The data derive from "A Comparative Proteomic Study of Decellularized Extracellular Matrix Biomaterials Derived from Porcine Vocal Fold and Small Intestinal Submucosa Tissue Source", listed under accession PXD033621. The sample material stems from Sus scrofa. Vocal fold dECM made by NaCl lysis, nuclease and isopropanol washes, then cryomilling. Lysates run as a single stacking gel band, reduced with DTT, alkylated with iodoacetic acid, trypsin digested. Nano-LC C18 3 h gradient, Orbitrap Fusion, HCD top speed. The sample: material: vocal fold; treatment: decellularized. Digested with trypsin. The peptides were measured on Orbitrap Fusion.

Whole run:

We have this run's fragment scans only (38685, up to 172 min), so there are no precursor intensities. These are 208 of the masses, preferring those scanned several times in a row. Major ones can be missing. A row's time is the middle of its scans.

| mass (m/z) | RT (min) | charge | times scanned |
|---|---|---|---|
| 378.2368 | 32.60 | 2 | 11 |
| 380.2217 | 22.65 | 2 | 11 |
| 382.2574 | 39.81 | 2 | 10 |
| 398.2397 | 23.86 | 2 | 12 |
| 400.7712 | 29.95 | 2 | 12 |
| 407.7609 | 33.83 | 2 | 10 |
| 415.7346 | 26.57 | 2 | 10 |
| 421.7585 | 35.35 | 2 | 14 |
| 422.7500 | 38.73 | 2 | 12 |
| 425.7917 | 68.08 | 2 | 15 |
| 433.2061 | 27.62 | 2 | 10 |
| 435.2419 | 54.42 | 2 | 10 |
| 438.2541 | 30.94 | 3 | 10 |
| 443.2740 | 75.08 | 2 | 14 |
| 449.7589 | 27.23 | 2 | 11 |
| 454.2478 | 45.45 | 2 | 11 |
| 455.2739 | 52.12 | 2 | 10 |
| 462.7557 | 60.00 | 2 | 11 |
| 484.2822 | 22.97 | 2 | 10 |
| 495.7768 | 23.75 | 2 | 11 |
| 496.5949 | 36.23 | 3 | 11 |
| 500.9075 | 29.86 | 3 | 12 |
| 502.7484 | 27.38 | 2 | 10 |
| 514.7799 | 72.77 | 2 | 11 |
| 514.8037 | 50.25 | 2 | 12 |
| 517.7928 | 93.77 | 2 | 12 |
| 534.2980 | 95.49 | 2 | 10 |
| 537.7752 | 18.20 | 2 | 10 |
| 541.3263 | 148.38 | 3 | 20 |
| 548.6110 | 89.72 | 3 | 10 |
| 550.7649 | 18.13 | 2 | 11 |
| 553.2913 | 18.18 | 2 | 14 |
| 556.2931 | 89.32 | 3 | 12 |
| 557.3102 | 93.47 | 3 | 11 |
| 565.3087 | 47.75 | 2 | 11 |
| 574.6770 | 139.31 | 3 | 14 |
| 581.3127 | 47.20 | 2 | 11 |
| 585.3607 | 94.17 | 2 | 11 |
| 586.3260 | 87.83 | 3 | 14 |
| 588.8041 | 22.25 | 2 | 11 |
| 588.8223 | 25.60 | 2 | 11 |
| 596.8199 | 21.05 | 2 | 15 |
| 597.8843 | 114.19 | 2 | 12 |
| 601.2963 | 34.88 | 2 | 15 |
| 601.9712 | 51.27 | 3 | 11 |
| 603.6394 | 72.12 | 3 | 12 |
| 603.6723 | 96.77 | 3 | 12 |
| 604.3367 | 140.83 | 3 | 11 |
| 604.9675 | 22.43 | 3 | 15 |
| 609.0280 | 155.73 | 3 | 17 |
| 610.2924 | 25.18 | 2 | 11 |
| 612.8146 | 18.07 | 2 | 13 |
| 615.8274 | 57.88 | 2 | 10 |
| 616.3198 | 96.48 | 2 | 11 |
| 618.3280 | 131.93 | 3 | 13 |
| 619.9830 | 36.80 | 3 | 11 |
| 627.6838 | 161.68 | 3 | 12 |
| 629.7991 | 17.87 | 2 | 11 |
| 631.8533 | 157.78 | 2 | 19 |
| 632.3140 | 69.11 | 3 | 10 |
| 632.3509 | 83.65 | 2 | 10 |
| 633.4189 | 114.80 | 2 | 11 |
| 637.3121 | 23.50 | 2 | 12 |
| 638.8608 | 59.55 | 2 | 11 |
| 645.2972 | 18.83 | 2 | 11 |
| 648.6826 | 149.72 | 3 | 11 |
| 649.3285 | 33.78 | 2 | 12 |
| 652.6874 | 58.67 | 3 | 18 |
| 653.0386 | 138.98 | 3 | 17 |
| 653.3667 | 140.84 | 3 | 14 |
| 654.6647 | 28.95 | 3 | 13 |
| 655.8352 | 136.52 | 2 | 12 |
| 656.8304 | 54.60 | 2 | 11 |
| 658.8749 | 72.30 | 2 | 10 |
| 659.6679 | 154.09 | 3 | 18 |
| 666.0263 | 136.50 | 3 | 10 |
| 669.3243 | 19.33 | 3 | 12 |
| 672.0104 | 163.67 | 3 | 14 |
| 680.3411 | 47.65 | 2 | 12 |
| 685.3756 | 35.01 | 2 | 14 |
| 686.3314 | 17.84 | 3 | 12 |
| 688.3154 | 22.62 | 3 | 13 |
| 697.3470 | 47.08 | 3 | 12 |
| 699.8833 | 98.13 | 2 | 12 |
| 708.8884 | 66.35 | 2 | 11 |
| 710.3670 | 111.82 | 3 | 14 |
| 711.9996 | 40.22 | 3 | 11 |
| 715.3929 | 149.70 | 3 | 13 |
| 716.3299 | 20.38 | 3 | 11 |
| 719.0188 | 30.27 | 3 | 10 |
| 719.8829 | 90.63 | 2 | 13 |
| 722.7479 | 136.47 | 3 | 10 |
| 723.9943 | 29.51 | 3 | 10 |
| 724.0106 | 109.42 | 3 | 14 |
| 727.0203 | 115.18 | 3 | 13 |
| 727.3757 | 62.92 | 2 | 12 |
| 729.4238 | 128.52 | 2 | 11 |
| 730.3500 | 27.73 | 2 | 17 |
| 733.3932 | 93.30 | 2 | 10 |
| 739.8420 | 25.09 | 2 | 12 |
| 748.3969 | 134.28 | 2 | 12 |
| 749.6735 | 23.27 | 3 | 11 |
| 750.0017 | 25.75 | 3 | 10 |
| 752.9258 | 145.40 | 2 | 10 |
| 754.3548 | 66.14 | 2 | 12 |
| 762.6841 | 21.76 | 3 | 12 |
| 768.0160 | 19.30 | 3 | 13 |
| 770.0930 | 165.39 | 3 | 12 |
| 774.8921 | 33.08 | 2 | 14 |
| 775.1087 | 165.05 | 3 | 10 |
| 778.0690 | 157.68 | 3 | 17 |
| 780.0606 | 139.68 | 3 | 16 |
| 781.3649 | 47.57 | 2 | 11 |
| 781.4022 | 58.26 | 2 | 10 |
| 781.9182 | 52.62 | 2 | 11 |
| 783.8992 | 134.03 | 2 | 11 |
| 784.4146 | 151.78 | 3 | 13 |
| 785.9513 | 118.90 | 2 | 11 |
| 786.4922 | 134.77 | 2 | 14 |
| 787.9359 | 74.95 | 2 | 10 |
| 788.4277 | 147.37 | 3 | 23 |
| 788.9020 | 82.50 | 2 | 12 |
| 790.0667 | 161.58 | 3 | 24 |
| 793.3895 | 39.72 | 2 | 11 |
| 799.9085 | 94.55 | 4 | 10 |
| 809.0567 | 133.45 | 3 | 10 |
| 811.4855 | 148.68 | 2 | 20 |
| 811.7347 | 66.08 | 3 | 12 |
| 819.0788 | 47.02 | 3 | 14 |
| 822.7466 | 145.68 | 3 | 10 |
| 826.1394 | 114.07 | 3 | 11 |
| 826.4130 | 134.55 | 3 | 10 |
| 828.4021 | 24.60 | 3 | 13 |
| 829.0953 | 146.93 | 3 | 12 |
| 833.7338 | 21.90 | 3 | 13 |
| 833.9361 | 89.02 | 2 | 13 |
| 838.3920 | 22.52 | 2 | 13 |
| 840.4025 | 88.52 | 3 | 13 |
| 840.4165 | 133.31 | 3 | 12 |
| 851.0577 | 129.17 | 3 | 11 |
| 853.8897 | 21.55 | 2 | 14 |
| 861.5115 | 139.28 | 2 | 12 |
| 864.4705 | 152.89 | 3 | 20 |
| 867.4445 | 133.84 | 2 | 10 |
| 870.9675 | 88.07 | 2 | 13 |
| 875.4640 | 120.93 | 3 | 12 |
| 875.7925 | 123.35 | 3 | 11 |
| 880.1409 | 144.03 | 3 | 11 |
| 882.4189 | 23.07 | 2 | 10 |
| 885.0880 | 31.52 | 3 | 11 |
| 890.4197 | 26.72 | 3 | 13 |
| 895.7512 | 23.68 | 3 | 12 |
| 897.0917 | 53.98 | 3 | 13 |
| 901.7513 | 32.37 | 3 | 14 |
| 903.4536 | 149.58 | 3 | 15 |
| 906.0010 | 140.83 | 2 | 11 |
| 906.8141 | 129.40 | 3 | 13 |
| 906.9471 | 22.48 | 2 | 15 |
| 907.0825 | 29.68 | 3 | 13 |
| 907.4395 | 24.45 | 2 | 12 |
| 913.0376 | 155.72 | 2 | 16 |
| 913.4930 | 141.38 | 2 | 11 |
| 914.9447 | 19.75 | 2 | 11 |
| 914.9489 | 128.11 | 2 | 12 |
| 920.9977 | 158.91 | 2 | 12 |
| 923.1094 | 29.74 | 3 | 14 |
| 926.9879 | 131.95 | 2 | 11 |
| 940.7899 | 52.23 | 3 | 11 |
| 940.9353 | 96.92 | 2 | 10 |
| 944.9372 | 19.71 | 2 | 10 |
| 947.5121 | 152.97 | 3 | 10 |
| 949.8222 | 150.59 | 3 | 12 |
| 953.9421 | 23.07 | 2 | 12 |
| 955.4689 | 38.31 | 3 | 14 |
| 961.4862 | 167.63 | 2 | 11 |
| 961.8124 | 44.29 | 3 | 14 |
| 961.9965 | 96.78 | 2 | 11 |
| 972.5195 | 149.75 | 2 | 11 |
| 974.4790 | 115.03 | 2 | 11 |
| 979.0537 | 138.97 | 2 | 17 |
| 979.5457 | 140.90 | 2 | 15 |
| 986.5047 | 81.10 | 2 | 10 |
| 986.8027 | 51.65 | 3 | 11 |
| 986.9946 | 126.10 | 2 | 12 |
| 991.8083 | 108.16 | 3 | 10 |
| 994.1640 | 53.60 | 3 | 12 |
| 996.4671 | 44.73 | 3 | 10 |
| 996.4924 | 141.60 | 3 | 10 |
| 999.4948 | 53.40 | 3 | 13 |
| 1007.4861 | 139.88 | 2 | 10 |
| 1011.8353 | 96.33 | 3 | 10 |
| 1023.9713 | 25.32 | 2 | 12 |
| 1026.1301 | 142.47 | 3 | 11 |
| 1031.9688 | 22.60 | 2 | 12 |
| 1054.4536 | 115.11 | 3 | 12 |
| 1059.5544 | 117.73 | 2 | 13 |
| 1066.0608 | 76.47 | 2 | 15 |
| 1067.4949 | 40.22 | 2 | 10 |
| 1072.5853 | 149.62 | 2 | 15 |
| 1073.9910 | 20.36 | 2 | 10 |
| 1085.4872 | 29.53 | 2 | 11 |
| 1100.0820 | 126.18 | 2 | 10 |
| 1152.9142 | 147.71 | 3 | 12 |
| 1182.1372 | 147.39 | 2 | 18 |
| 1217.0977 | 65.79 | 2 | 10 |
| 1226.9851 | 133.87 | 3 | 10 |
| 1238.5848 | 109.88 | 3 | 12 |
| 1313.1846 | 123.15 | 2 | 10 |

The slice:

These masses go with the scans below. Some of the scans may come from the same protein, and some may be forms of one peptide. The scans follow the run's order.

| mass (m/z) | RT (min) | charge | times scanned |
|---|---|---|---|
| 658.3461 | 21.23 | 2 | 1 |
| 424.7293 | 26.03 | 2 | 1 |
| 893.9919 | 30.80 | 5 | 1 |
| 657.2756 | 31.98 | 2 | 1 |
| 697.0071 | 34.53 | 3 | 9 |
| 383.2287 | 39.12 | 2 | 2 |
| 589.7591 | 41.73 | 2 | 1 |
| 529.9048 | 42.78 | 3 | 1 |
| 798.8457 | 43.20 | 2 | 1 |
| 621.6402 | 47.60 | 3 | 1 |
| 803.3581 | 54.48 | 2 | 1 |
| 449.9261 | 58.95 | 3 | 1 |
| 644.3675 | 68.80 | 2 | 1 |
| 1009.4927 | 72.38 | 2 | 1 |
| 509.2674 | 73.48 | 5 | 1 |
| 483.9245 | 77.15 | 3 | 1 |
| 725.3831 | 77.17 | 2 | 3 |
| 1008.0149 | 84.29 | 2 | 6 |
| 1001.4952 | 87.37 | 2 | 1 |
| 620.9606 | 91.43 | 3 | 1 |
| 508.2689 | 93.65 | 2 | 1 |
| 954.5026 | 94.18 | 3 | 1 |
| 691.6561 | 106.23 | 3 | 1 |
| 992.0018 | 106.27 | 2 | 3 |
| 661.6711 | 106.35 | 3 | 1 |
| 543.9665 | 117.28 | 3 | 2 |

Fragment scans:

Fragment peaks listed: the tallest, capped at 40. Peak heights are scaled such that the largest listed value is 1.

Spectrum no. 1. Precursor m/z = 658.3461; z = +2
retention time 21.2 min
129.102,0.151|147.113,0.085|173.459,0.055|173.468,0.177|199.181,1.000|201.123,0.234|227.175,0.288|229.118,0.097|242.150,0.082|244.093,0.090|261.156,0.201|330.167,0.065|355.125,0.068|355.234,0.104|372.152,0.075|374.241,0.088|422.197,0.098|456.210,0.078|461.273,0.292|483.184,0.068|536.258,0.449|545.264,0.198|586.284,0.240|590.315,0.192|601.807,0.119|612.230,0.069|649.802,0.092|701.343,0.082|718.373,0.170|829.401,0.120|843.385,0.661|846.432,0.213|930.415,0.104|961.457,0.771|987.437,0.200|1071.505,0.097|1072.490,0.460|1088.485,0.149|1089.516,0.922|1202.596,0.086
Peak assignments: {"147.113": "y1 +K", "261.156": "y2 +N", "374.241": "y3 +L", "461.273": "y4 +S", "590.315": "y5 +E", "718.373": "y6 +Q", "846.432": "y7 +Q", "961.457": "y8 +D", "1089.516": "y9 +Q", "545.264": "y9++", "1202.596": "y10 +I", "601.807": "y10++", "227.175": "b2 +II", "355.234": "b3 +Q", "129.102": "y1-H2O", "701.343": "y6-NH3", "829.401": "y7-NH3", "1071.505": "y9-H2O", "1072.490": "y9-NH3", "536.258": "y9-H2O++", "199.181": "a2", "201.123": "internal-SL", "242.150": "internal-IQ", "244.093": "internal-QD", "330.167": "internal-ESL", "372.152": "internal-QDQ"}
Top hit: IIQDQQESLNK
Confidence: firm, 99%
Protein: Kelch like family member 23 (SSB, A0A8D1RS28)

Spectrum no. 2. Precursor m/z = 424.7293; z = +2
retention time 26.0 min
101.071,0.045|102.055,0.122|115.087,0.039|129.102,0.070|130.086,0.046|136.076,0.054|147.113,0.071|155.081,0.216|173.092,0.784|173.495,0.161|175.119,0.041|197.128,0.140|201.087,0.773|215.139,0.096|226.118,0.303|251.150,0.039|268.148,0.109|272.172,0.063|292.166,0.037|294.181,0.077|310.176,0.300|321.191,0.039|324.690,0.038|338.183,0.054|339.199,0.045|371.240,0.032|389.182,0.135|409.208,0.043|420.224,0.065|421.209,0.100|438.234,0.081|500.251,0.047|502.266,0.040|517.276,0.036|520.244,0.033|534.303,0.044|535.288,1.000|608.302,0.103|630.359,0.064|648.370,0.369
Peak assignments: {"147.113": "y1 +K", "310.176": "y2 +Y", "438.234": "y3 +Q", "535.288": "y4 +P", "268.148": "y4++", "648.370": "y5 +L", "324.690": "y5++", "201.087": "b2 +AE", "129.102": "y1-H2O", "130.086": "y1-NH3", "292.166": "y2-H2O", "420.224": "y3-H2O", "421.209": "y3-NH3", "517.276": "y4-H2O", "173.092": "a2", "226.118": "internal-PQ", "389.182": "internal-PQY", "502.266": "internal-LPQY", "101.071": "imm Q", "102.055": "imm E", "136.076": "imm Y"}
Top hit: AELPQYK
Confidence: firm, 99%
Protein: Myozenin-1 (MYOZ1, Q4PS85)

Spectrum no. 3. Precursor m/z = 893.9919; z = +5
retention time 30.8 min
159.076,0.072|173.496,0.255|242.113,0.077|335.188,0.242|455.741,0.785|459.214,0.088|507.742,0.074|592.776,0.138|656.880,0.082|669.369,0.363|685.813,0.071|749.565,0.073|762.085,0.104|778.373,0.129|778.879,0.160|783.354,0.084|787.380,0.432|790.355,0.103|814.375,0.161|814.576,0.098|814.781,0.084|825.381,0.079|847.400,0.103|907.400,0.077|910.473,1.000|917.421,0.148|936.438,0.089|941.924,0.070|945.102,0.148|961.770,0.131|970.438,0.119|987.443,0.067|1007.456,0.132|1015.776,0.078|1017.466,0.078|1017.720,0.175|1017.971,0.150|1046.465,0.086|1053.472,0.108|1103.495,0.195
Peak assignments: none made
Top hit: none found

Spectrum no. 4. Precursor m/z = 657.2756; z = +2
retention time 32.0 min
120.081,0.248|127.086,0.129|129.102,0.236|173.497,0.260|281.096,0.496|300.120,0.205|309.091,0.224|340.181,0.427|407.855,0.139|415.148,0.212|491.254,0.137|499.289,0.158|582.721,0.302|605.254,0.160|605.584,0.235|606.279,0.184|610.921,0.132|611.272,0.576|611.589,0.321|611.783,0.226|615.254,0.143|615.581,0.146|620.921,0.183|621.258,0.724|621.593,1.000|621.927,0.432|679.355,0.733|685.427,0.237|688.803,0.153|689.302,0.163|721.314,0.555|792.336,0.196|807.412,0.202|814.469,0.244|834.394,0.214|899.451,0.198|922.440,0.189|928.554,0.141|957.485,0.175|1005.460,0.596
Peak assignments: {"491.254": "y4", "606.279": "y5 +D", "721.314": "y6 +D", "834.394": "y7 +L", "1005.460": "y9 +GN", "309.091": "b2 +FC[Carboxymethyl]", "281.096": "a2", "120.081": "imm F"}
Top hit: FC[Carboxymethyl]GNLDDQTSR
Confidence: firm, 99%
Protein: Kelch like family member 23 (SSB, A0A8D1RS28)

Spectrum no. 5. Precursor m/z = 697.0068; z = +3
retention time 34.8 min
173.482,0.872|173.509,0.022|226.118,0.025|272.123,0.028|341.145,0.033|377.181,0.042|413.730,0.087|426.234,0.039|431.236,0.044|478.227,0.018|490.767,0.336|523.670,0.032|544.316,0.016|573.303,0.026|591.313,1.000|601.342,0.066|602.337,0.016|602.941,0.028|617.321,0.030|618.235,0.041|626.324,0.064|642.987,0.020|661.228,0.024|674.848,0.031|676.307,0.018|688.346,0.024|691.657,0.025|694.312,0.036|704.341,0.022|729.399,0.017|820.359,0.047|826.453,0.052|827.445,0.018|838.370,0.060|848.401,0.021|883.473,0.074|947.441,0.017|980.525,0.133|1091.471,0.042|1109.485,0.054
Peak assignments: none made
Top hit: none found

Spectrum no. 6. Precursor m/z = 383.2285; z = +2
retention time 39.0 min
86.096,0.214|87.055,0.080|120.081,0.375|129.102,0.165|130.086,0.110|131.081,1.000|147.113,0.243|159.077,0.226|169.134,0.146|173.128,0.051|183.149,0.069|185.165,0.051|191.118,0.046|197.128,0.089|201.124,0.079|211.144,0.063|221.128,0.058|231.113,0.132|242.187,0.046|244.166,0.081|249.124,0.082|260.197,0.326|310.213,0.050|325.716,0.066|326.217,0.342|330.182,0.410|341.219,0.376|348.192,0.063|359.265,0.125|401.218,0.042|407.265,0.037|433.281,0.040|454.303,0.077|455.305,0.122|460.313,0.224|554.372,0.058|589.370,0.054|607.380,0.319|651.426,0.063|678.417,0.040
Peak assignments: {"147.113": "y1 +K", "260.197": "y2 +I", "359.265": "y3 +V", "460.313": "y4 +T", "607.380": "y5 +F", "678.417": "y6 +A", "159.077": "b2 +SA", "129.102": "y1-H2O", "130.086": "y1-NH3", "242.187": "y2-H2O", "589.370": "y5-H2O", "131.081": "a2", "173.128": "internal-TV-CO", "201.124": "internal-TV", "221.128": "internal-FT-CO", "231.113": "internal-FT-H2O", "249.124": "internal-FT", "330.182": "internal-FTV-H2O", "348.192": "internal-FTV", "86.096": "imm L/I", "120.081": "imm F"}
Top hit: SAFTVIK
Confidence: fair, 65%
Close rivals: SAFTVLK - speculative, 35%
Protein: Calcium-activated chloride channel regulator 1 (CLCA1, Q9TUB5) (or a close relative)

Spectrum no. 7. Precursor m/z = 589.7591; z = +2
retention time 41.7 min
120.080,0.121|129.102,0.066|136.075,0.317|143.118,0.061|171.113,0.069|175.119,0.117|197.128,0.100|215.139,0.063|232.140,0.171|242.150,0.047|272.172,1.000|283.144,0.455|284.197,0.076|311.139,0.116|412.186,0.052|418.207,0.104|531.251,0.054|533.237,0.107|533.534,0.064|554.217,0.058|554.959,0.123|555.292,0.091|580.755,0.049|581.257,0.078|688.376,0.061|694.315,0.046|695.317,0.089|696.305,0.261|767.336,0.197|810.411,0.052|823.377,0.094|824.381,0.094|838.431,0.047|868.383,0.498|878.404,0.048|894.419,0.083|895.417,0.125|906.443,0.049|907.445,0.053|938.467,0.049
Peak assignments: {"175.119": "y1 +R", "232.140": "y2 +G", "418.207": "y4 +AN[Deamidated]", "533.237": "y5 +D", "696.305": "y6 +Y", "767.336": "y7 +A", "868.383": "y8 +T", "311.139": "b2 +YF", "412.186": "b3 +T", "283.144": "a2", "580.755": "precursor-H2O++", "581.257": "precursor-NH3++", "120.080": "imm F", "136.075": "imm Y"}
Top hit: YFTAYDAN[Deamidated]GR
Confidence: firm, 98%
Protein: Calcium-activated chloride channel regulator 1 (CLCA1, Q9TUB5)

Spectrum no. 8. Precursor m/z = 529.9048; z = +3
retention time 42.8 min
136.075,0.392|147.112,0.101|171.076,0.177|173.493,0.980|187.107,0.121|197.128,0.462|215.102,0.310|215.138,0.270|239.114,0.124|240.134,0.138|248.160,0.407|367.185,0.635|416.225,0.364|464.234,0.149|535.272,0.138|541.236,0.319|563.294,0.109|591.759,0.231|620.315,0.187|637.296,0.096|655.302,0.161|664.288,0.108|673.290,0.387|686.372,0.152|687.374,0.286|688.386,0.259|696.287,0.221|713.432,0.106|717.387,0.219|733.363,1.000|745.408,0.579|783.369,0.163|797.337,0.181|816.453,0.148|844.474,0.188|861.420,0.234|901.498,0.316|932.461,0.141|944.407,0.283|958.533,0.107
Peak assignments: {"147.112": "y1 +K", "248.160": "y2 +T", "464.234": "y4 +TD", "535.272": "y5 +A", "696.287": "y6 +C[Carboxymethyl]", "797.337": "y7 +T", "944.407": "y8 +F", "541.236": "y9++ +H", "591.759": "y10++ +T", "673.290": "y11++ +Y", "664.288": "y11-H2O++", "215.138": "a2", "136.075": "imm Y"}
Top hit: EIYTHFTC[Carboxymethyl]ATDTK
Confidence: firm, 99%
Protein: Guanine nucleotide-binding protein G(i) subunit alpha-2 (GNAI2, Q06AS6)

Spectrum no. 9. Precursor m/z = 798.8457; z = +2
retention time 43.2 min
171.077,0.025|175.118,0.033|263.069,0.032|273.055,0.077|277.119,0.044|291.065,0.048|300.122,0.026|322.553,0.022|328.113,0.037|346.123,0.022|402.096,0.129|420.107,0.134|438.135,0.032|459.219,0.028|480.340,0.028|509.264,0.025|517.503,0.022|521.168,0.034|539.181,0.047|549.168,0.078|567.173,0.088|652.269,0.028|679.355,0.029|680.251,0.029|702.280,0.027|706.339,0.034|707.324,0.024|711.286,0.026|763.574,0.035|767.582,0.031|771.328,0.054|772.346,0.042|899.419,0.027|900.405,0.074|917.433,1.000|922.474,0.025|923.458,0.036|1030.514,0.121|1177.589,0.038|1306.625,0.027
Peak assignments: {"706.339": "y6", "917.433": "y8 +PN", "459.219": "y8++", "1030.514": "y9 +I", "1177.589": "y10 +F", "1306.625": "y11 +E", "291.065": "b2 +EC[Carboxymethyl]", "420.107": "b3 +E", "567.173": "b4 +F", "899.419": "y8-H2O", "900.405": "y8-NH3", "273.055": "b2-H2O", "402.096": "b3-H2O", "549.168": "b4-H2O", "263.069": "a2", "539.181": "a4", "277.119": "internal-EF", "438.135": "internal-C[Carboxymethyl]EF"}
Top hit: EC[Carboxymethyl]EFIPNSQQSEK
Confidence: good, 90%
Protein: a variant or close relative of Calcium-activated chloride channel regulator 1 (CLCA1, Q9TUB5)

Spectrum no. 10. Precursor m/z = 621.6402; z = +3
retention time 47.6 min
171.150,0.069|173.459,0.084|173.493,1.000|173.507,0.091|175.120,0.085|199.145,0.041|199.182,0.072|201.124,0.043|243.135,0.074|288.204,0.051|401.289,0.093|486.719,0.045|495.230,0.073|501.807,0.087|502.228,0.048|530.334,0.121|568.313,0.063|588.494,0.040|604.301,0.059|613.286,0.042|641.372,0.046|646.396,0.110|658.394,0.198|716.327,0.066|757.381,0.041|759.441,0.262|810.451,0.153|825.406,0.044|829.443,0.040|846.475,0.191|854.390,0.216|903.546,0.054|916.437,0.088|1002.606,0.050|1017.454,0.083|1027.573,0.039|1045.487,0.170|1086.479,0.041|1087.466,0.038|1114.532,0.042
Peak assignments: {"175.120": "y1 +R", "288.204": "y2 +L", "401.289": "y3 +L", "530.334": "y4 +E", "658.394": "y5 +Q", "759.441": "y6 +T", "846.475": "y7 +S", "854.390": "b7", "1017.454": "b8 +Y", "641.372": "y5-NH3", "829.443": "y7-NH3", "1086.479": "b9-H2O", "1087.466": "b9-NH3", "199.182": "a2"}
Top hit: IIQHC[Carboxymethyl]SNYSTQELLR
Confidence: firm, 99%
Protein: Dynamin-1-like protein (A0A4X1VVA7)

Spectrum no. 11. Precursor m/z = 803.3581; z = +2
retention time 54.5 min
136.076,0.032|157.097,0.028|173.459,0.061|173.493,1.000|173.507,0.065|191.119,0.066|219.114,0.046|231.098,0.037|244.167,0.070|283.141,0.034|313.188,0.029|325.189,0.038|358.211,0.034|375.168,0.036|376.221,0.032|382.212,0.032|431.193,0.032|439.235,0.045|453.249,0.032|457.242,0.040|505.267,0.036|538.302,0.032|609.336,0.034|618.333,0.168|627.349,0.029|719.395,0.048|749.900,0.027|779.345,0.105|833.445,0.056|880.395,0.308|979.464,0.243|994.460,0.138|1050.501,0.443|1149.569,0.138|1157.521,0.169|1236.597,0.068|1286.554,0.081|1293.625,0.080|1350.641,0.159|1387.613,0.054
Peak assignments: {"376.221": "y4", "505.267": "y5 +E", "719.395": "y7 +TI", "833.445": "y8 +N", "994.460": "y9 +C[Carboxymethyl]", "1157.521": "y10 +Y", "1286.554": "y11 +E", "1387.613": "y12 +T", "219.114": "b2 +FA", "358.211": "y4-H2O", "431.193": "b4-H2O", "191.119": "a2", "136.076": "imm Y"}
Top hit: FATEYC[Carboxymethyl]NTIEGTAK
Confidence: firm, 99%
Protein: Dynamin-1-like protein (A0A4X1VVA7)
Likely interfering peptide: GVVGGSVAVTC[Carboxymethyl]PYNPK (2+, m/z 803.40): b2 157.097, y2 244.167, b4 313.188, b6 457.242, b8 627.349, y6 779.345, y7 880.395, y8 979.464, y9 1050.501, y10 1149.569, y11 1236.597, y12 1293.625, y13 1350.641

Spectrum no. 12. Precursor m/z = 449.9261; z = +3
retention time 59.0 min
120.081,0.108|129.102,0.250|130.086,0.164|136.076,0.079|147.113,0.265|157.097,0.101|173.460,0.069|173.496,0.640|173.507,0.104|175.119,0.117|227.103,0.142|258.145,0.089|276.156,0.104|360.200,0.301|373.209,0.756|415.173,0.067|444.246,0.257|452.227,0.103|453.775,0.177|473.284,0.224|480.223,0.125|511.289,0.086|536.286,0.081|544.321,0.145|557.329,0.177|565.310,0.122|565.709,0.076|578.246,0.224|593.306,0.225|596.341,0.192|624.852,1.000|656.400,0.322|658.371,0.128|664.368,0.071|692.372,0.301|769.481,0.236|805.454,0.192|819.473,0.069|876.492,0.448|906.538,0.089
Peak assignments: {"147.113": "y1 +K", "276.156": "y2 +E", "373.209": "y3 +P", "444.246": "y4 +A", "557.329": "y5 +L", "656.400": "y6 +V", "769.481": "y7 +L", "906.538": "y8 +H", "453.775": "y8++", "511.289": "y9++ +D", "596.341": "y11++ +GL", "624.852": "y12++ +G", "157.097": "b2 +VG", "692.372": "b7", "130.086": "y1-NH3", "258.145": "y2-H2O", "129.102": "a2", "227.103": "internal-PE"}
Top hit: VGGLDHLVLAPEK
Confidence: firm, 99%
Protein: Inactive ADP-ribosyltransferase ARH2 (ADPRHL1, A0A4X1U197)

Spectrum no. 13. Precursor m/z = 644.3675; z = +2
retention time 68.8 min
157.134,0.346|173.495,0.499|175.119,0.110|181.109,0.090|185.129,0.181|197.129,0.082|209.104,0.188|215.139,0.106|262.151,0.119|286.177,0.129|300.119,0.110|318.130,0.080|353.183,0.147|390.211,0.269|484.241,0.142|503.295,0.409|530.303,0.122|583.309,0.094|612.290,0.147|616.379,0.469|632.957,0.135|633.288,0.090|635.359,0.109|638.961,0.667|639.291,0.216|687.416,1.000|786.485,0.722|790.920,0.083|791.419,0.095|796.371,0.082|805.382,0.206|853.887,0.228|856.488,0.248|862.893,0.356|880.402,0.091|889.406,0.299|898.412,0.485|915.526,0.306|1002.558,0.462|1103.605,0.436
Peak assignments: {"175.119": "y1 +R", "262.151": "y2 +S", "390.211": "y3 +Q", "503.295": "y4 +L", "616.379": "y5 +L", "687.416": "y6 +A", "786.485": "y7 +V", "915.526": "y8 +E", "1002.558": "y9 +S", "1103.605": "y10 +T", "185.129": "b2 +AL", "286.177": "b3 +T", "484.241": "b5-H2O", "583.309": "b6-H2O", "157.134": "a2", "635.359": "precursor-H2O++", "197.129": "internal-LT-H2O", "215.139": "internal-LT", "300.119": "internal-TSE-H2O", "318.130": "internal-TSE"}
Top hit: ALTSEVALLQSR
Confidence: firm, 99%
Protein: Dolichyl-diphosphooligosaccharide--protein glycosyltransferase subunit 1 (RPN1, Q9GMB0)

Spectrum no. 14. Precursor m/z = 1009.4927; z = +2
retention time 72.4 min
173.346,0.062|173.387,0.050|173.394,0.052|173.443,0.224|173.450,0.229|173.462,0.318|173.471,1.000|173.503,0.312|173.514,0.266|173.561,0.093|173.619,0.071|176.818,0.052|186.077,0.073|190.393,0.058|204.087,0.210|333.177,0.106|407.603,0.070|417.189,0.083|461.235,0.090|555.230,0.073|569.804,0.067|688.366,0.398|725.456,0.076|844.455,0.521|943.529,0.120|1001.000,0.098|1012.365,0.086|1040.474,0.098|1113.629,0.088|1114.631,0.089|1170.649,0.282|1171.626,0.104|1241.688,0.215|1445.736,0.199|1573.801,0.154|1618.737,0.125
Peak assignments: {"333.177": "y3 +GEK", "461.235": "y4 +Q", "688.366": "y7 +GGI", "844.455": "y9 +GV", "943.529": "y10 +V", "1113.629": "y12 +GL", "1170.649": "y13 +G", "1241.688": "y14 +A", "1445.736": "y16 +GM[Oxidation]", "1573.801": "y18 +GA", "555.230": "b7-H2O", "1114.631": "y12 iso1"}
Top hit: GGSGWGAGM[Oxidation]AGGLVGVGGIQGEK
Confidence: good, 90%
Protein: Keratin 18 (KRT18, A0A4X1WBK2) (or a close relative)

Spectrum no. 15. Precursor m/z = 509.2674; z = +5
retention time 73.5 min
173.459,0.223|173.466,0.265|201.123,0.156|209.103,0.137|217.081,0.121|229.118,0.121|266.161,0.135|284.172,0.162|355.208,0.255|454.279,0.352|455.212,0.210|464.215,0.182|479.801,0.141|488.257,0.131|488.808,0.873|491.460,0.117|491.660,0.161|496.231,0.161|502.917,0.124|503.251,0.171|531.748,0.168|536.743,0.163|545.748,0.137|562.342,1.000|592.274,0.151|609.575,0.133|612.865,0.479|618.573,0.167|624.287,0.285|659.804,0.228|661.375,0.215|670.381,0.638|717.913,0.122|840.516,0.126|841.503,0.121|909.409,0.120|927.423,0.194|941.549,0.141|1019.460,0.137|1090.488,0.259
Peak assignments: {"284.172": "y2 +HK", "355.208": "y3 +A", "454.279": "y4 +V", "488.808": "y9++", "562.342": "y10++ +F", "612.865": "y11++ +T", "670.381": "y12++ +D", "927.423": "b8", "464.215": "b8++", "1090.488": "b9 +Y", "545.748": "b9++", "659.804": "b11++ +LD", "266.161": "y2-H2O", "661.375": "y12-H2O++", "717.913": "y13-H2O++", "909.409": "b8-H2O", "455.212": "b8-H2O++", "536.743": "b9-H2O++", "201.123": "internal-LD-CO", "209.103": "internal-AH", "217.081": "internal-DT", "229.118": "internal-LD", "592.274": "internal-PDELH"}
Top hit: APDELHYTYLDTFGRPVIVAHK
Confidence: good, 90%
Protein: Dolichyl-diphosphooligosaccharide--protein glycosyltransferase subunit 1 (RPN1, Q9GMB0)

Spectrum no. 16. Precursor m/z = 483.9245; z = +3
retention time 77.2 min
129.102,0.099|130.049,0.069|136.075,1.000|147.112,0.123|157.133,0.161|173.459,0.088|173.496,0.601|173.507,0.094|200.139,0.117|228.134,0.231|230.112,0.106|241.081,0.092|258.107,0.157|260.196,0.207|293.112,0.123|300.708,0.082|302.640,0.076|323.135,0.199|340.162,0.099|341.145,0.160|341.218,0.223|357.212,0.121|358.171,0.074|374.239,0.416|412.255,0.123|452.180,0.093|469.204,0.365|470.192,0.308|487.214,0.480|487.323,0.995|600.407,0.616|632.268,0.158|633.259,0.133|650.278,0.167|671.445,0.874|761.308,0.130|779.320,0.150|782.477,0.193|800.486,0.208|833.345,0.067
Peak assignments: {"147.112": "y1 +K", "260.196": "y2 +I", "374.239": "y3 +N", "487.323": "y4 +L", "600.407": "y5 +L", "300.708": "y5++", "671.445": "y6 +A", "800.486": "y7 +E", "230.112": "b2 +QT", "358.171": "b3 +Q", "487.214": "b4 +E", "650.278": "b5 +Y", "779.320": "b6 +E", "129.102": "y1-H2O", "357.212": "y3-NH3", "782.477": "y7-H2O", "340.162": "b3-H2O", "341.145": "b3-NH3", "469.204": "b4-H2O", "470.192": "b4-NH3", "632.268": "b5-H2O", "761.308": "b6-H2O", "200.139": "internal-LN-CO", "228.134": "internal-LN", "258.107": "internal-QE", "293.112": "internal-EY", "341.218": "internal-LLN", "412.255": "internal-ALLN", "136.075": "imm Y"}
Top hit: QTQEYEALLNIK
Confidence: firm, 99%
Protein: Keratin 18 (KRT18, A0A4X1WBK2) (or a close relative)

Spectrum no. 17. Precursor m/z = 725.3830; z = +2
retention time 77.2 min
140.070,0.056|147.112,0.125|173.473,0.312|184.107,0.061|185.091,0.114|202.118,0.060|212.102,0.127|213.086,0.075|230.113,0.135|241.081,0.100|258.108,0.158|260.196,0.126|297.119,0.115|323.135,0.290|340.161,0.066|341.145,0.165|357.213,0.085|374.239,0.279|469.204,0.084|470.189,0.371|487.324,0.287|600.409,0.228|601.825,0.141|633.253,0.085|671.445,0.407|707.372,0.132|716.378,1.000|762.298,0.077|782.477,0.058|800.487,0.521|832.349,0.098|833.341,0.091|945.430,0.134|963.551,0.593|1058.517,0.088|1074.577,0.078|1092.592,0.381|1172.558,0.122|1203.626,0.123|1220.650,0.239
The same neutral mass as scan 16, at another charge and at about the same time. Recurring here: that scan's b2, y1, y2, y3, y4, y5, y6 and y7.
Peak assignments: {"147.112": "y1 +K", "260.196": "y2 +I", "374.239": "y3 +N", "487.324": "y4 +L", "600.409": "y5 +L", "671.445": "y6 +A", "800.487": "y7 +E", "963.551": "y8 +Y", "1092.592": "y9 +E", "1220.650": "y10 +Q", "230.113": "b2 +QT", "357.213": "y3-NH3", "782.477": "y7-H2O", "1074.577": "y9-H2O", "1203.626": "y10-NH3", "601.825": "y10-H2O++", "212.102": "b2-H2O", "213.086": "b2-NH3", "340.161": "b3-H2O", "341.145": "b3-NH3", "469.204": "b4-H2O", "470.189": "b4-NH3", "633.253": "b5-NH3", "762.298": "b6-NH3", "832.349": "b7-H2O", "945.430": "b8-H2O", "1058.517": "b9-H2O", "1172.558": "b10-H2O", "202.118": "a2", "716.378": "precursor-H2O++", "258.108": "internal-QE"}
Top hit: QTQEYEALLNIK
Confidence: firm, 99%
Protein: Keratin 18 (KRT18, A0A4X1WBK2) (or a close relative)

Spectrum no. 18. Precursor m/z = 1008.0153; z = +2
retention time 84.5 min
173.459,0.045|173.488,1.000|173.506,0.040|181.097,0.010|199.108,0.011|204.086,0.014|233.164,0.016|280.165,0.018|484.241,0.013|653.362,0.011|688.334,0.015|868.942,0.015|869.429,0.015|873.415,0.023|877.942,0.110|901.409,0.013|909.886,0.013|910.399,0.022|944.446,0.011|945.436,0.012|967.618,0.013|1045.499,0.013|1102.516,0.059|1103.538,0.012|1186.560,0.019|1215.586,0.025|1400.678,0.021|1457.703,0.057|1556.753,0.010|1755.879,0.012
Peak assignments: {"484.241": "y4", "688.334": "y6 +GF", "873.415": "y8 +GQ", "944.446": "y9 +A", "1045.499": "y10 +T", "1102.516": "y11 +G", "1215.586": "y12 +L", "1400.678": "y14 +GQ", "1457.703": "y15 +G", "1556.753": "y16 +V", "877.942": "y18++ +PT", "868.942": "y18-H2O++", "869.429": "y18-NH3++", "233.164": "a2"}
Top hit: FLPTVGGQLGTAGQGFSYSK
Confidence: firm, 99%
Protein: Myozenin-1 (MYOZ1, Q4PS85)

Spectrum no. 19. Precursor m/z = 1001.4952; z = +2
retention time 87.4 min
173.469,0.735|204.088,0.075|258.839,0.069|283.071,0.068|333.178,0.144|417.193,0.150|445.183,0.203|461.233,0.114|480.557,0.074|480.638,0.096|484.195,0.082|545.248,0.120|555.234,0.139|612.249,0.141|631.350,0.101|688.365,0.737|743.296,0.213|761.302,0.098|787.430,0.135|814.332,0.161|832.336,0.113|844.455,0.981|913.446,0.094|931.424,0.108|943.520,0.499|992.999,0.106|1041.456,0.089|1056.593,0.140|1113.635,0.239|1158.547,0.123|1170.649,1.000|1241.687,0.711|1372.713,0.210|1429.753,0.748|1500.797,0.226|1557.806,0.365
Relative to scan 14, the neutral mass is about 16.00 Da lighter. Shared peaks include scan 14's y3, y4, y7, y9, y10, y12, y13 and y14. Moved by the same mass: scan 14's y16 to 1429.753, y18 to 1557.806.
Peak assignments: {"333.178": "y3 +GEK", "461.233": "y4 +Q", "631.350": "y6 +GI", "688.365": "y7 +G", "787.430": "y8 +V", "844.455": "y9 +G", "943.520": "y10 +V", "1056.593": "y11 +L", "1113.635": "y12 +G", "1170.649": "y13 +G", "1241.687": "y14 +A", "1372.713": "y15 +M", "1429.753": "y16 +G", "1500.797": "y17 +A", "1557.806": "y18 +G", "445.183": "b5", "761.302": "b9", "832.336": "b10 +A", "1158.547": "b14", "484.195": "b6-H2O", "555.234": "b7-H2O", "612.249": "b8-H2O", "743.296": "b9-H2O", "814.332": "b10-H2O", "1041.456": "b13-H2O", "992.999": "precursor-NH3++"}
Top hit: GGSGWGAGMAGGLVGVGGIQGEK
Confidence: firm, 99%
Protein: Keratin 18 (KRT18, A0A4X1WBK2) (or a close relative)

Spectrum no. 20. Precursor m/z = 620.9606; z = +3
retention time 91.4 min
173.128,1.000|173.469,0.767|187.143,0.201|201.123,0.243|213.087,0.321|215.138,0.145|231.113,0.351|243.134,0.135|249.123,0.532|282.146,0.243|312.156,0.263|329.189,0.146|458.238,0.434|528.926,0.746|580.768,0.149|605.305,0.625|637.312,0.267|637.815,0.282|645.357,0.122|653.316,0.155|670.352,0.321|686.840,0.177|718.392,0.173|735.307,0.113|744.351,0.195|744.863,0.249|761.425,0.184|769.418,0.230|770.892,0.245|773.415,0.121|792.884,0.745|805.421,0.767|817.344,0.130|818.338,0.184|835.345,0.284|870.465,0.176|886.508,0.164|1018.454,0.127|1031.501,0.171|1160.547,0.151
Peak assignments: {"670.352": "y6", "769.418": "y7 +V", "870.465": "y8 +T", "1031.501": "y9 +C[Carboxymethyl]", "1160.547": "y10 +E", "580.768": "y10++", "637.312": "y11++ +L", "686.840": "y12++ +V", "744.351": "y13++ +D", "792.884": "y14++ +P", "528.926": "y14+++", "653.316": "y6-NH3", "249.123": "a2", "312.156": "internal-PDV", "637.815": "y11++ iso1"}
Top hit: EFPDVLEC[Carboxymethyl]TVSHAVEK
Confidence: firm, 99%
Protein: Glutamate--cysteine ligase regulatory subunit (GCLM, A0A8D0PAP8)

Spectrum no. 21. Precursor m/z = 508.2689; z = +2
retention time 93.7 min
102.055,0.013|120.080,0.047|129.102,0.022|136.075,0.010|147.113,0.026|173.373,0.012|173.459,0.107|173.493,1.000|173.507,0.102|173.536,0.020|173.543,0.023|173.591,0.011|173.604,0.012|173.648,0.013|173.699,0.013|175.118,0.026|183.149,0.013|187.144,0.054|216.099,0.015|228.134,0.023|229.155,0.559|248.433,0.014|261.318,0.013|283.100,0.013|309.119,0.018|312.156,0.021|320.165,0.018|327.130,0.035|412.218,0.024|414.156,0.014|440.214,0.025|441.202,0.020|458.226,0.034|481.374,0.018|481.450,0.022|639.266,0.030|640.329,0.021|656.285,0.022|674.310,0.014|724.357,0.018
Peak assignments: none made
Top hit: unidentified

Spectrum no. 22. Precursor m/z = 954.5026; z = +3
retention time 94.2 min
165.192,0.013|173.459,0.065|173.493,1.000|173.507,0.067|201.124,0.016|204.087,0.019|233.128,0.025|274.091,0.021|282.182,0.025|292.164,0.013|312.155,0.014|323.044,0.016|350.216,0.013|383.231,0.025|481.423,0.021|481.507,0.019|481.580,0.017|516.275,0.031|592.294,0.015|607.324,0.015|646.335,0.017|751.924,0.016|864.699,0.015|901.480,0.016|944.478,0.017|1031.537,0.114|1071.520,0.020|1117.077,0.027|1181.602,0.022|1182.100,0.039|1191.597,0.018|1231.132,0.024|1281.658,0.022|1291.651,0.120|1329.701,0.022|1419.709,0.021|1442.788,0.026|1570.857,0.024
Peak assignments: {"592.294": "y5", "1031.537": "y9", "516.275": "y9++", "1291.651": "y11 +PY", "646.335": "y11++", "1419.709": "y12 +Q", "1117.077": "y19++", "1181.602": "y20++ +E", "1231.132": "y21++ +V", "1281.658": "y22++ +T", "201.124": "b2 +IS", "1329.701": "b12", "1442.788": "b13 +L", "1570.857": "b14 +Q", "282.182": "b3-H2O", "383.231": "b4-H2O", "350.216": "internal-HVL", "1182.100": "y20++ iso1"}
Top hit: ISVTVETVYTHVLQPYPTQITQSEK
Confidence: good, 90%
Protein: Dolichyl-diphosphooligosaccharide--protein glycosyltransferase subunit 1 (RPN1, Q9GMB0)

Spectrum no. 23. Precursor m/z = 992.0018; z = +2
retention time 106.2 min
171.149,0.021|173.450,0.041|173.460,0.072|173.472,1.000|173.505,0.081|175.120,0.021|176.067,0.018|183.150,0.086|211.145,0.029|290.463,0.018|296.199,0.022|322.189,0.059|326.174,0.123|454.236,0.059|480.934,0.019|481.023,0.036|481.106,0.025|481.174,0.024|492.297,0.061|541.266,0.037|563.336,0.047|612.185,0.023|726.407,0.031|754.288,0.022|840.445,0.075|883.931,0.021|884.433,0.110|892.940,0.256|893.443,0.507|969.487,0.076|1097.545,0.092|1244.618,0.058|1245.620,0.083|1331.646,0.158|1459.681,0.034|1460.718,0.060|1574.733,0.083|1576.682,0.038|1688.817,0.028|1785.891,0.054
Peak assignments: {"175.120": "y1 +R", "322.189": "y2 +F", "492.297": "y4 +GI", "563.336": "y5 +A", "840.445": "y7 +NY", "969.487": "y8 +E", "1097.545": "y9 +Q", "1244.618": "y10 +F", "1331.646": "y11 +S", "1574.733": "y13 +DQ", "892.940": "y15++ +PL", "296.199": "b3 +VVP", "883.931": "y15-H2O++", "884.433": "y15-NH3++", "171.149": "a2", "326.174": "internal-PLD", "454.236": "internal-PLDQ", "541.266": "internal-PLDQS", "893.443": "y15++ iso1", "1245.620": "y10 iso1"}
Top hit: VVPLDQSFQENYAGIFR
Confidence: firm, 99%
Protein: Calpain-2 catalytic subunit (A0A8D1V4E1)

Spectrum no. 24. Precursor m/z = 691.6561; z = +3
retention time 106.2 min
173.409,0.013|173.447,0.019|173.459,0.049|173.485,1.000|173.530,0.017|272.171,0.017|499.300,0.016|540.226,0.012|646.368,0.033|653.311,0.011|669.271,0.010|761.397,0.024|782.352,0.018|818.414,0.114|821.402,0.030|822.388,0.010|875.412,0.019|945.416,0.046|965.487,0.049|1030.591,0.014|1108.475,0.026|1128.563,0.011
Peak assignments: {"272.171": "y2 +PR", "499.300": "y4 +NL", "646.368": "y5 +F", "761.397": "y6 +D", "818.414": "y7 +G", "965.487": "y8 +F", "540.226": "b4", "653.311": "b5 +I", "782.352": "b6 +E", "945.416": "b7 +Y", "1108.475": "b8 +Y"}
Top hit: IC[Carboxymethyl]HQIEYYFGDFNLPR
Confidence: firm, 99%
Protein: Kelch like family member 23 (SSB, A0A8D1RS28)

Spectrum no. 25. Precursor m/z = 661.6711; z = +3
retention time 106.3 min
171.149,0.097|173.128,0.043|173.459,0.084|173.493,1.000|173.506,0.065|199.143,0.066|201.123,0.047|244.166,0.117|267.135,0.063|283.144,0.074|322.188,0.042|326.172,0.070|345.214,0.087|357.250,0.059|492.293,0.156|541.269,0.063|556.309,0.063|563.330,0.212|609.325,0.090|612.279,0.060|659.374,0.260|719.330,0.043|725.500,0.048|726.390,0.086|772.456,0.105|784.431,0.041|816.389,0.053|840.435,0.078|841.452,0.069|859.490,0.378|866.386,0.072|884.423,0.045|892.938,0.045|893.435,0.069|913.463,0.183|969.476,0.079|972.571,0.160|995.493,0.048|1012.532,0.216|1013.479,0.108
Same neutral mass as scan 23, at another charge and at about the same time. Recurring here: scan 23's y2, y4, y5, y7, y8 and y15++.
Peak assignments: {"322.188": "y2 +FR", "492.293": "y4 +GI", "563.330": "y5 +A", "726.390": "y6 +Y", "840.435": "y7 +N", "969.476": "y8 +E", "892.938": "y15++", "199.143": "b2 +VV", "884.423": "y15-NH3++", "171.149": "a2", "893.435": "y15++ iso1"}
Top hit: VVPLDQSFQENYAGIFR
Confidence: good, 90%
Protein: Calpain-2 catalytic subunit (A0A8D1V4E1)
Likely interfering peptide: AKNEILDEVISLSQVTPK (3+, m/z 662.04): y2 244.166, y3 345.214, b5 556.309, y6 659.374, y7 772.456, y8 859.490, b8 913.463, y9 972.571, b9 1012.532

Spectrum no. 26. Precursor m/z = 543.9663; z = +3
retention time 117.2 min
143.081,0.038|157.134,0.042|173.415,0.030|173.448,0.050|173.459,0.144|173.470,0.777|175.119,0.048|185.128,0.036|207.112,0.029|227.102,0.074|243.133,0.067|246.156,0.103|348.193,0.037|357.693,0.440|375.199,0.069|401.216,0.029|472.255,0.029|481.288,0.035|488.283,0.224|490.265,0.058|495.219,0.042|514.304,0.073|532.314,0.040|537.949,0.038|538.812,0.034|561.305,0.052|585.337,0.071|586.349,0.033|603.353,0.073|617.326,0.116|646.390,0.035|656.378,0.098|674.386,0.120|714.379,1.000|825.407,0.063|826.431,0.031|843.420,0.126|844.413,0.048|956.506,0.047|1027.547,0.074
Peak assignments: {"175.119": "y1 +R", "246.156": "y2 +A", "375.199": "y3 +E", "488.283": "y4 +L", "617.326": "y5 +E", "714.379": "y6 +P", "357.693": "y6++", "843.420": "y7 +E", "956.506": "y8 +L", "1027.547": "y9 +A", "143.081": "b2 +AA", "490.265": "b5 +SFL", "603.353": "b6 +L", "674.386": "b7 +A", "825.407": "y7-H2O", "472.255": "b5-H2O", "585.337": "b6-H2O", "656.378": "b7-H2O", "646.390": "a7", "157.134": "internal-LA-CO", "185.128": "internal-LA", "227.102": "internal-EP", "243.133": "internal-LE", "348.193": "internal-SFL"}
Top hit: AASFLLALEPELEAR
Confidence: firm, 99%
Protein: Dolichyl-diphosphooligosaccharide--protein glycosyltransferase subunit 1 (RPN1, Q9GMB0)

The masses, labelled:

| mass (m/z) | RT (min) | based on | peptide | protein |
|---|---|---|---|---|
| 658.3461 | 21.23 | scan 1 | IIQDQQESLNK | SSB |
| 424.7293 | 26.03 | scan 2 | AELPQYK | MYOZ1 |
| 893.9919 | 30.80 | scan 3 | not assigned | - |
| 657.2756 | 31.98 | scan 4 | FC[Carboxymethyl]GNLDDQTSR | SSB |
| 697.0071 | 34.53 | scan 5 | not assigned | - |
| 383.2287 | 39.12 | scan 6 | SAFTVIK (I or L uncertain) | CLCA1 (or a close relative) |
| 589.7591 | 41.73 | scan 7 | YFTAYDAN[Deamidated]GR | CLCA1 |
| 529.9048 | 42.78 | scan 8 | EIYTHFTC[Carboxymethyl]ATDTK | GNAI2 |
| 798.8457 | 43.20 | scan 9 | EC[Carboxymethyl]EFIPNSQQSEK | a variant or close relative of CLCA1 |
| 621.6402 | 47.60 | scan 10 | IIQHC[Carboxymethyl]SNYSTQELLR | Dynamin-1-like protein (A0A4X1VVA7) |
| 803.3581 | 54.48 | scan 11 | FATEYC[Carboxymethyl]NTIEGTAK | Dynamin-1-like protein (A0A4X1VVA7) |
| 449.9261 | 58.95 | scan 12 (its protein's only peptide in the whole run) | VGGLDHLVLAPEK | ADPRHL1 (rests on one peptide) |
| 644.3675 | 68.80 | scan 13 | ALTSEVALLQSR | RPN1 |
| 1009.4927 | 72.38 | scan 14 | GGSGWGAGM[Oxidation]AGGLVGVGGIQGEK | KRT18 (or a close relative) |
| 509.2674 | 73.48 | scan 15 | APDELHYTYLDTFGRPVIVAHK | RPN1 |
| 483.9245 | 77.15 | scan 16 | QTQEYEALLNIK | KRT18 (or a close relative) |
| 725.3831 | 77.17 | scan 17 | QTQEYEALLNIK | KRT18 (or a close relative) |
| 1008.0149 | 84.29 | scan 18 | FLPTVGGQLGTAGQGFSYSK | MYOZ1 |
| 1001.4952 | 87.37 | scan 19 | GGSGWGAGMAGGLVGVGGIQGEK | KRT18 (or a close relative) |
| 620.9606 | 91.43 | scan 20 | EFPDVLEC[Carboxymethyl]TVSHAVEK | GCLM |
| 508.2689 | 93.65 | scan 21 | not assigned | - |
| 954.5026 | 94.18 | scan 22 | ISVTVETVYTHVLQPYPTQITQSEK | RPN1 |
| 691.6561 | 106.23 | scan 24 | IC[Carboxymethyl]HQIEYYFGDFNLPR | SSB |
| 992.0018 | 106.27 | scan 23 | VVPLDQSFQENYAGIFR | Calpain-2 catalytic subunit (A0A8D1V4E1) |
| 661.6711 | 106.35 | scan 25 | VVPLDQSFQENYAGIFR | Calpain-2 catalytic subunit (A0A8D1V4E1) |
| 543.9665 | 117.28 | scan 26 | AASFLLALEPELEAR | RPN1 |

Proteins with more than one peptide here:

- Scans 1, 4 and 24: 3 peptides of Kelch like family member 23 (SSB, A0A8D1RS28). These scans cover residues 64-79, 282-292 and 364-374 of its 448 residues.
- Scans 2 and 18: 2 peptides of Myozenin-1 (MYOZ1, Q4PS85). These scans cover residues 90-109 and 212-218 of its 298 residues.
- Scans 6, 7 and 9: 3 peptides of Calcium-activated chloride channel regulator 1 (CLCA1, Q9TUB5) or of its close relatives.
- Scans 10 and 11: 2 peptides of Dynamin-1-like protein (A0A4X1VVA7). These scans cover residues 353-366 and 455-469 of its 738 residues.
- Scans 13, 15, 22 and 26: 4 peptides of Dolichyl-diphosphooligosaccharide--protein glycosyltransferase subunit 1 (RPN1, Q9GMB0). These scans cover residues 67-81, 128-152, 393-414 and 526-537 of its 608 residues.
- Scans 14, 16, 17 and 19: 2 peptides of Keratin 18 (KRT18, A0A4X1WBK2). These scans cover residues 52-74 and 352-363 of its 423 residues.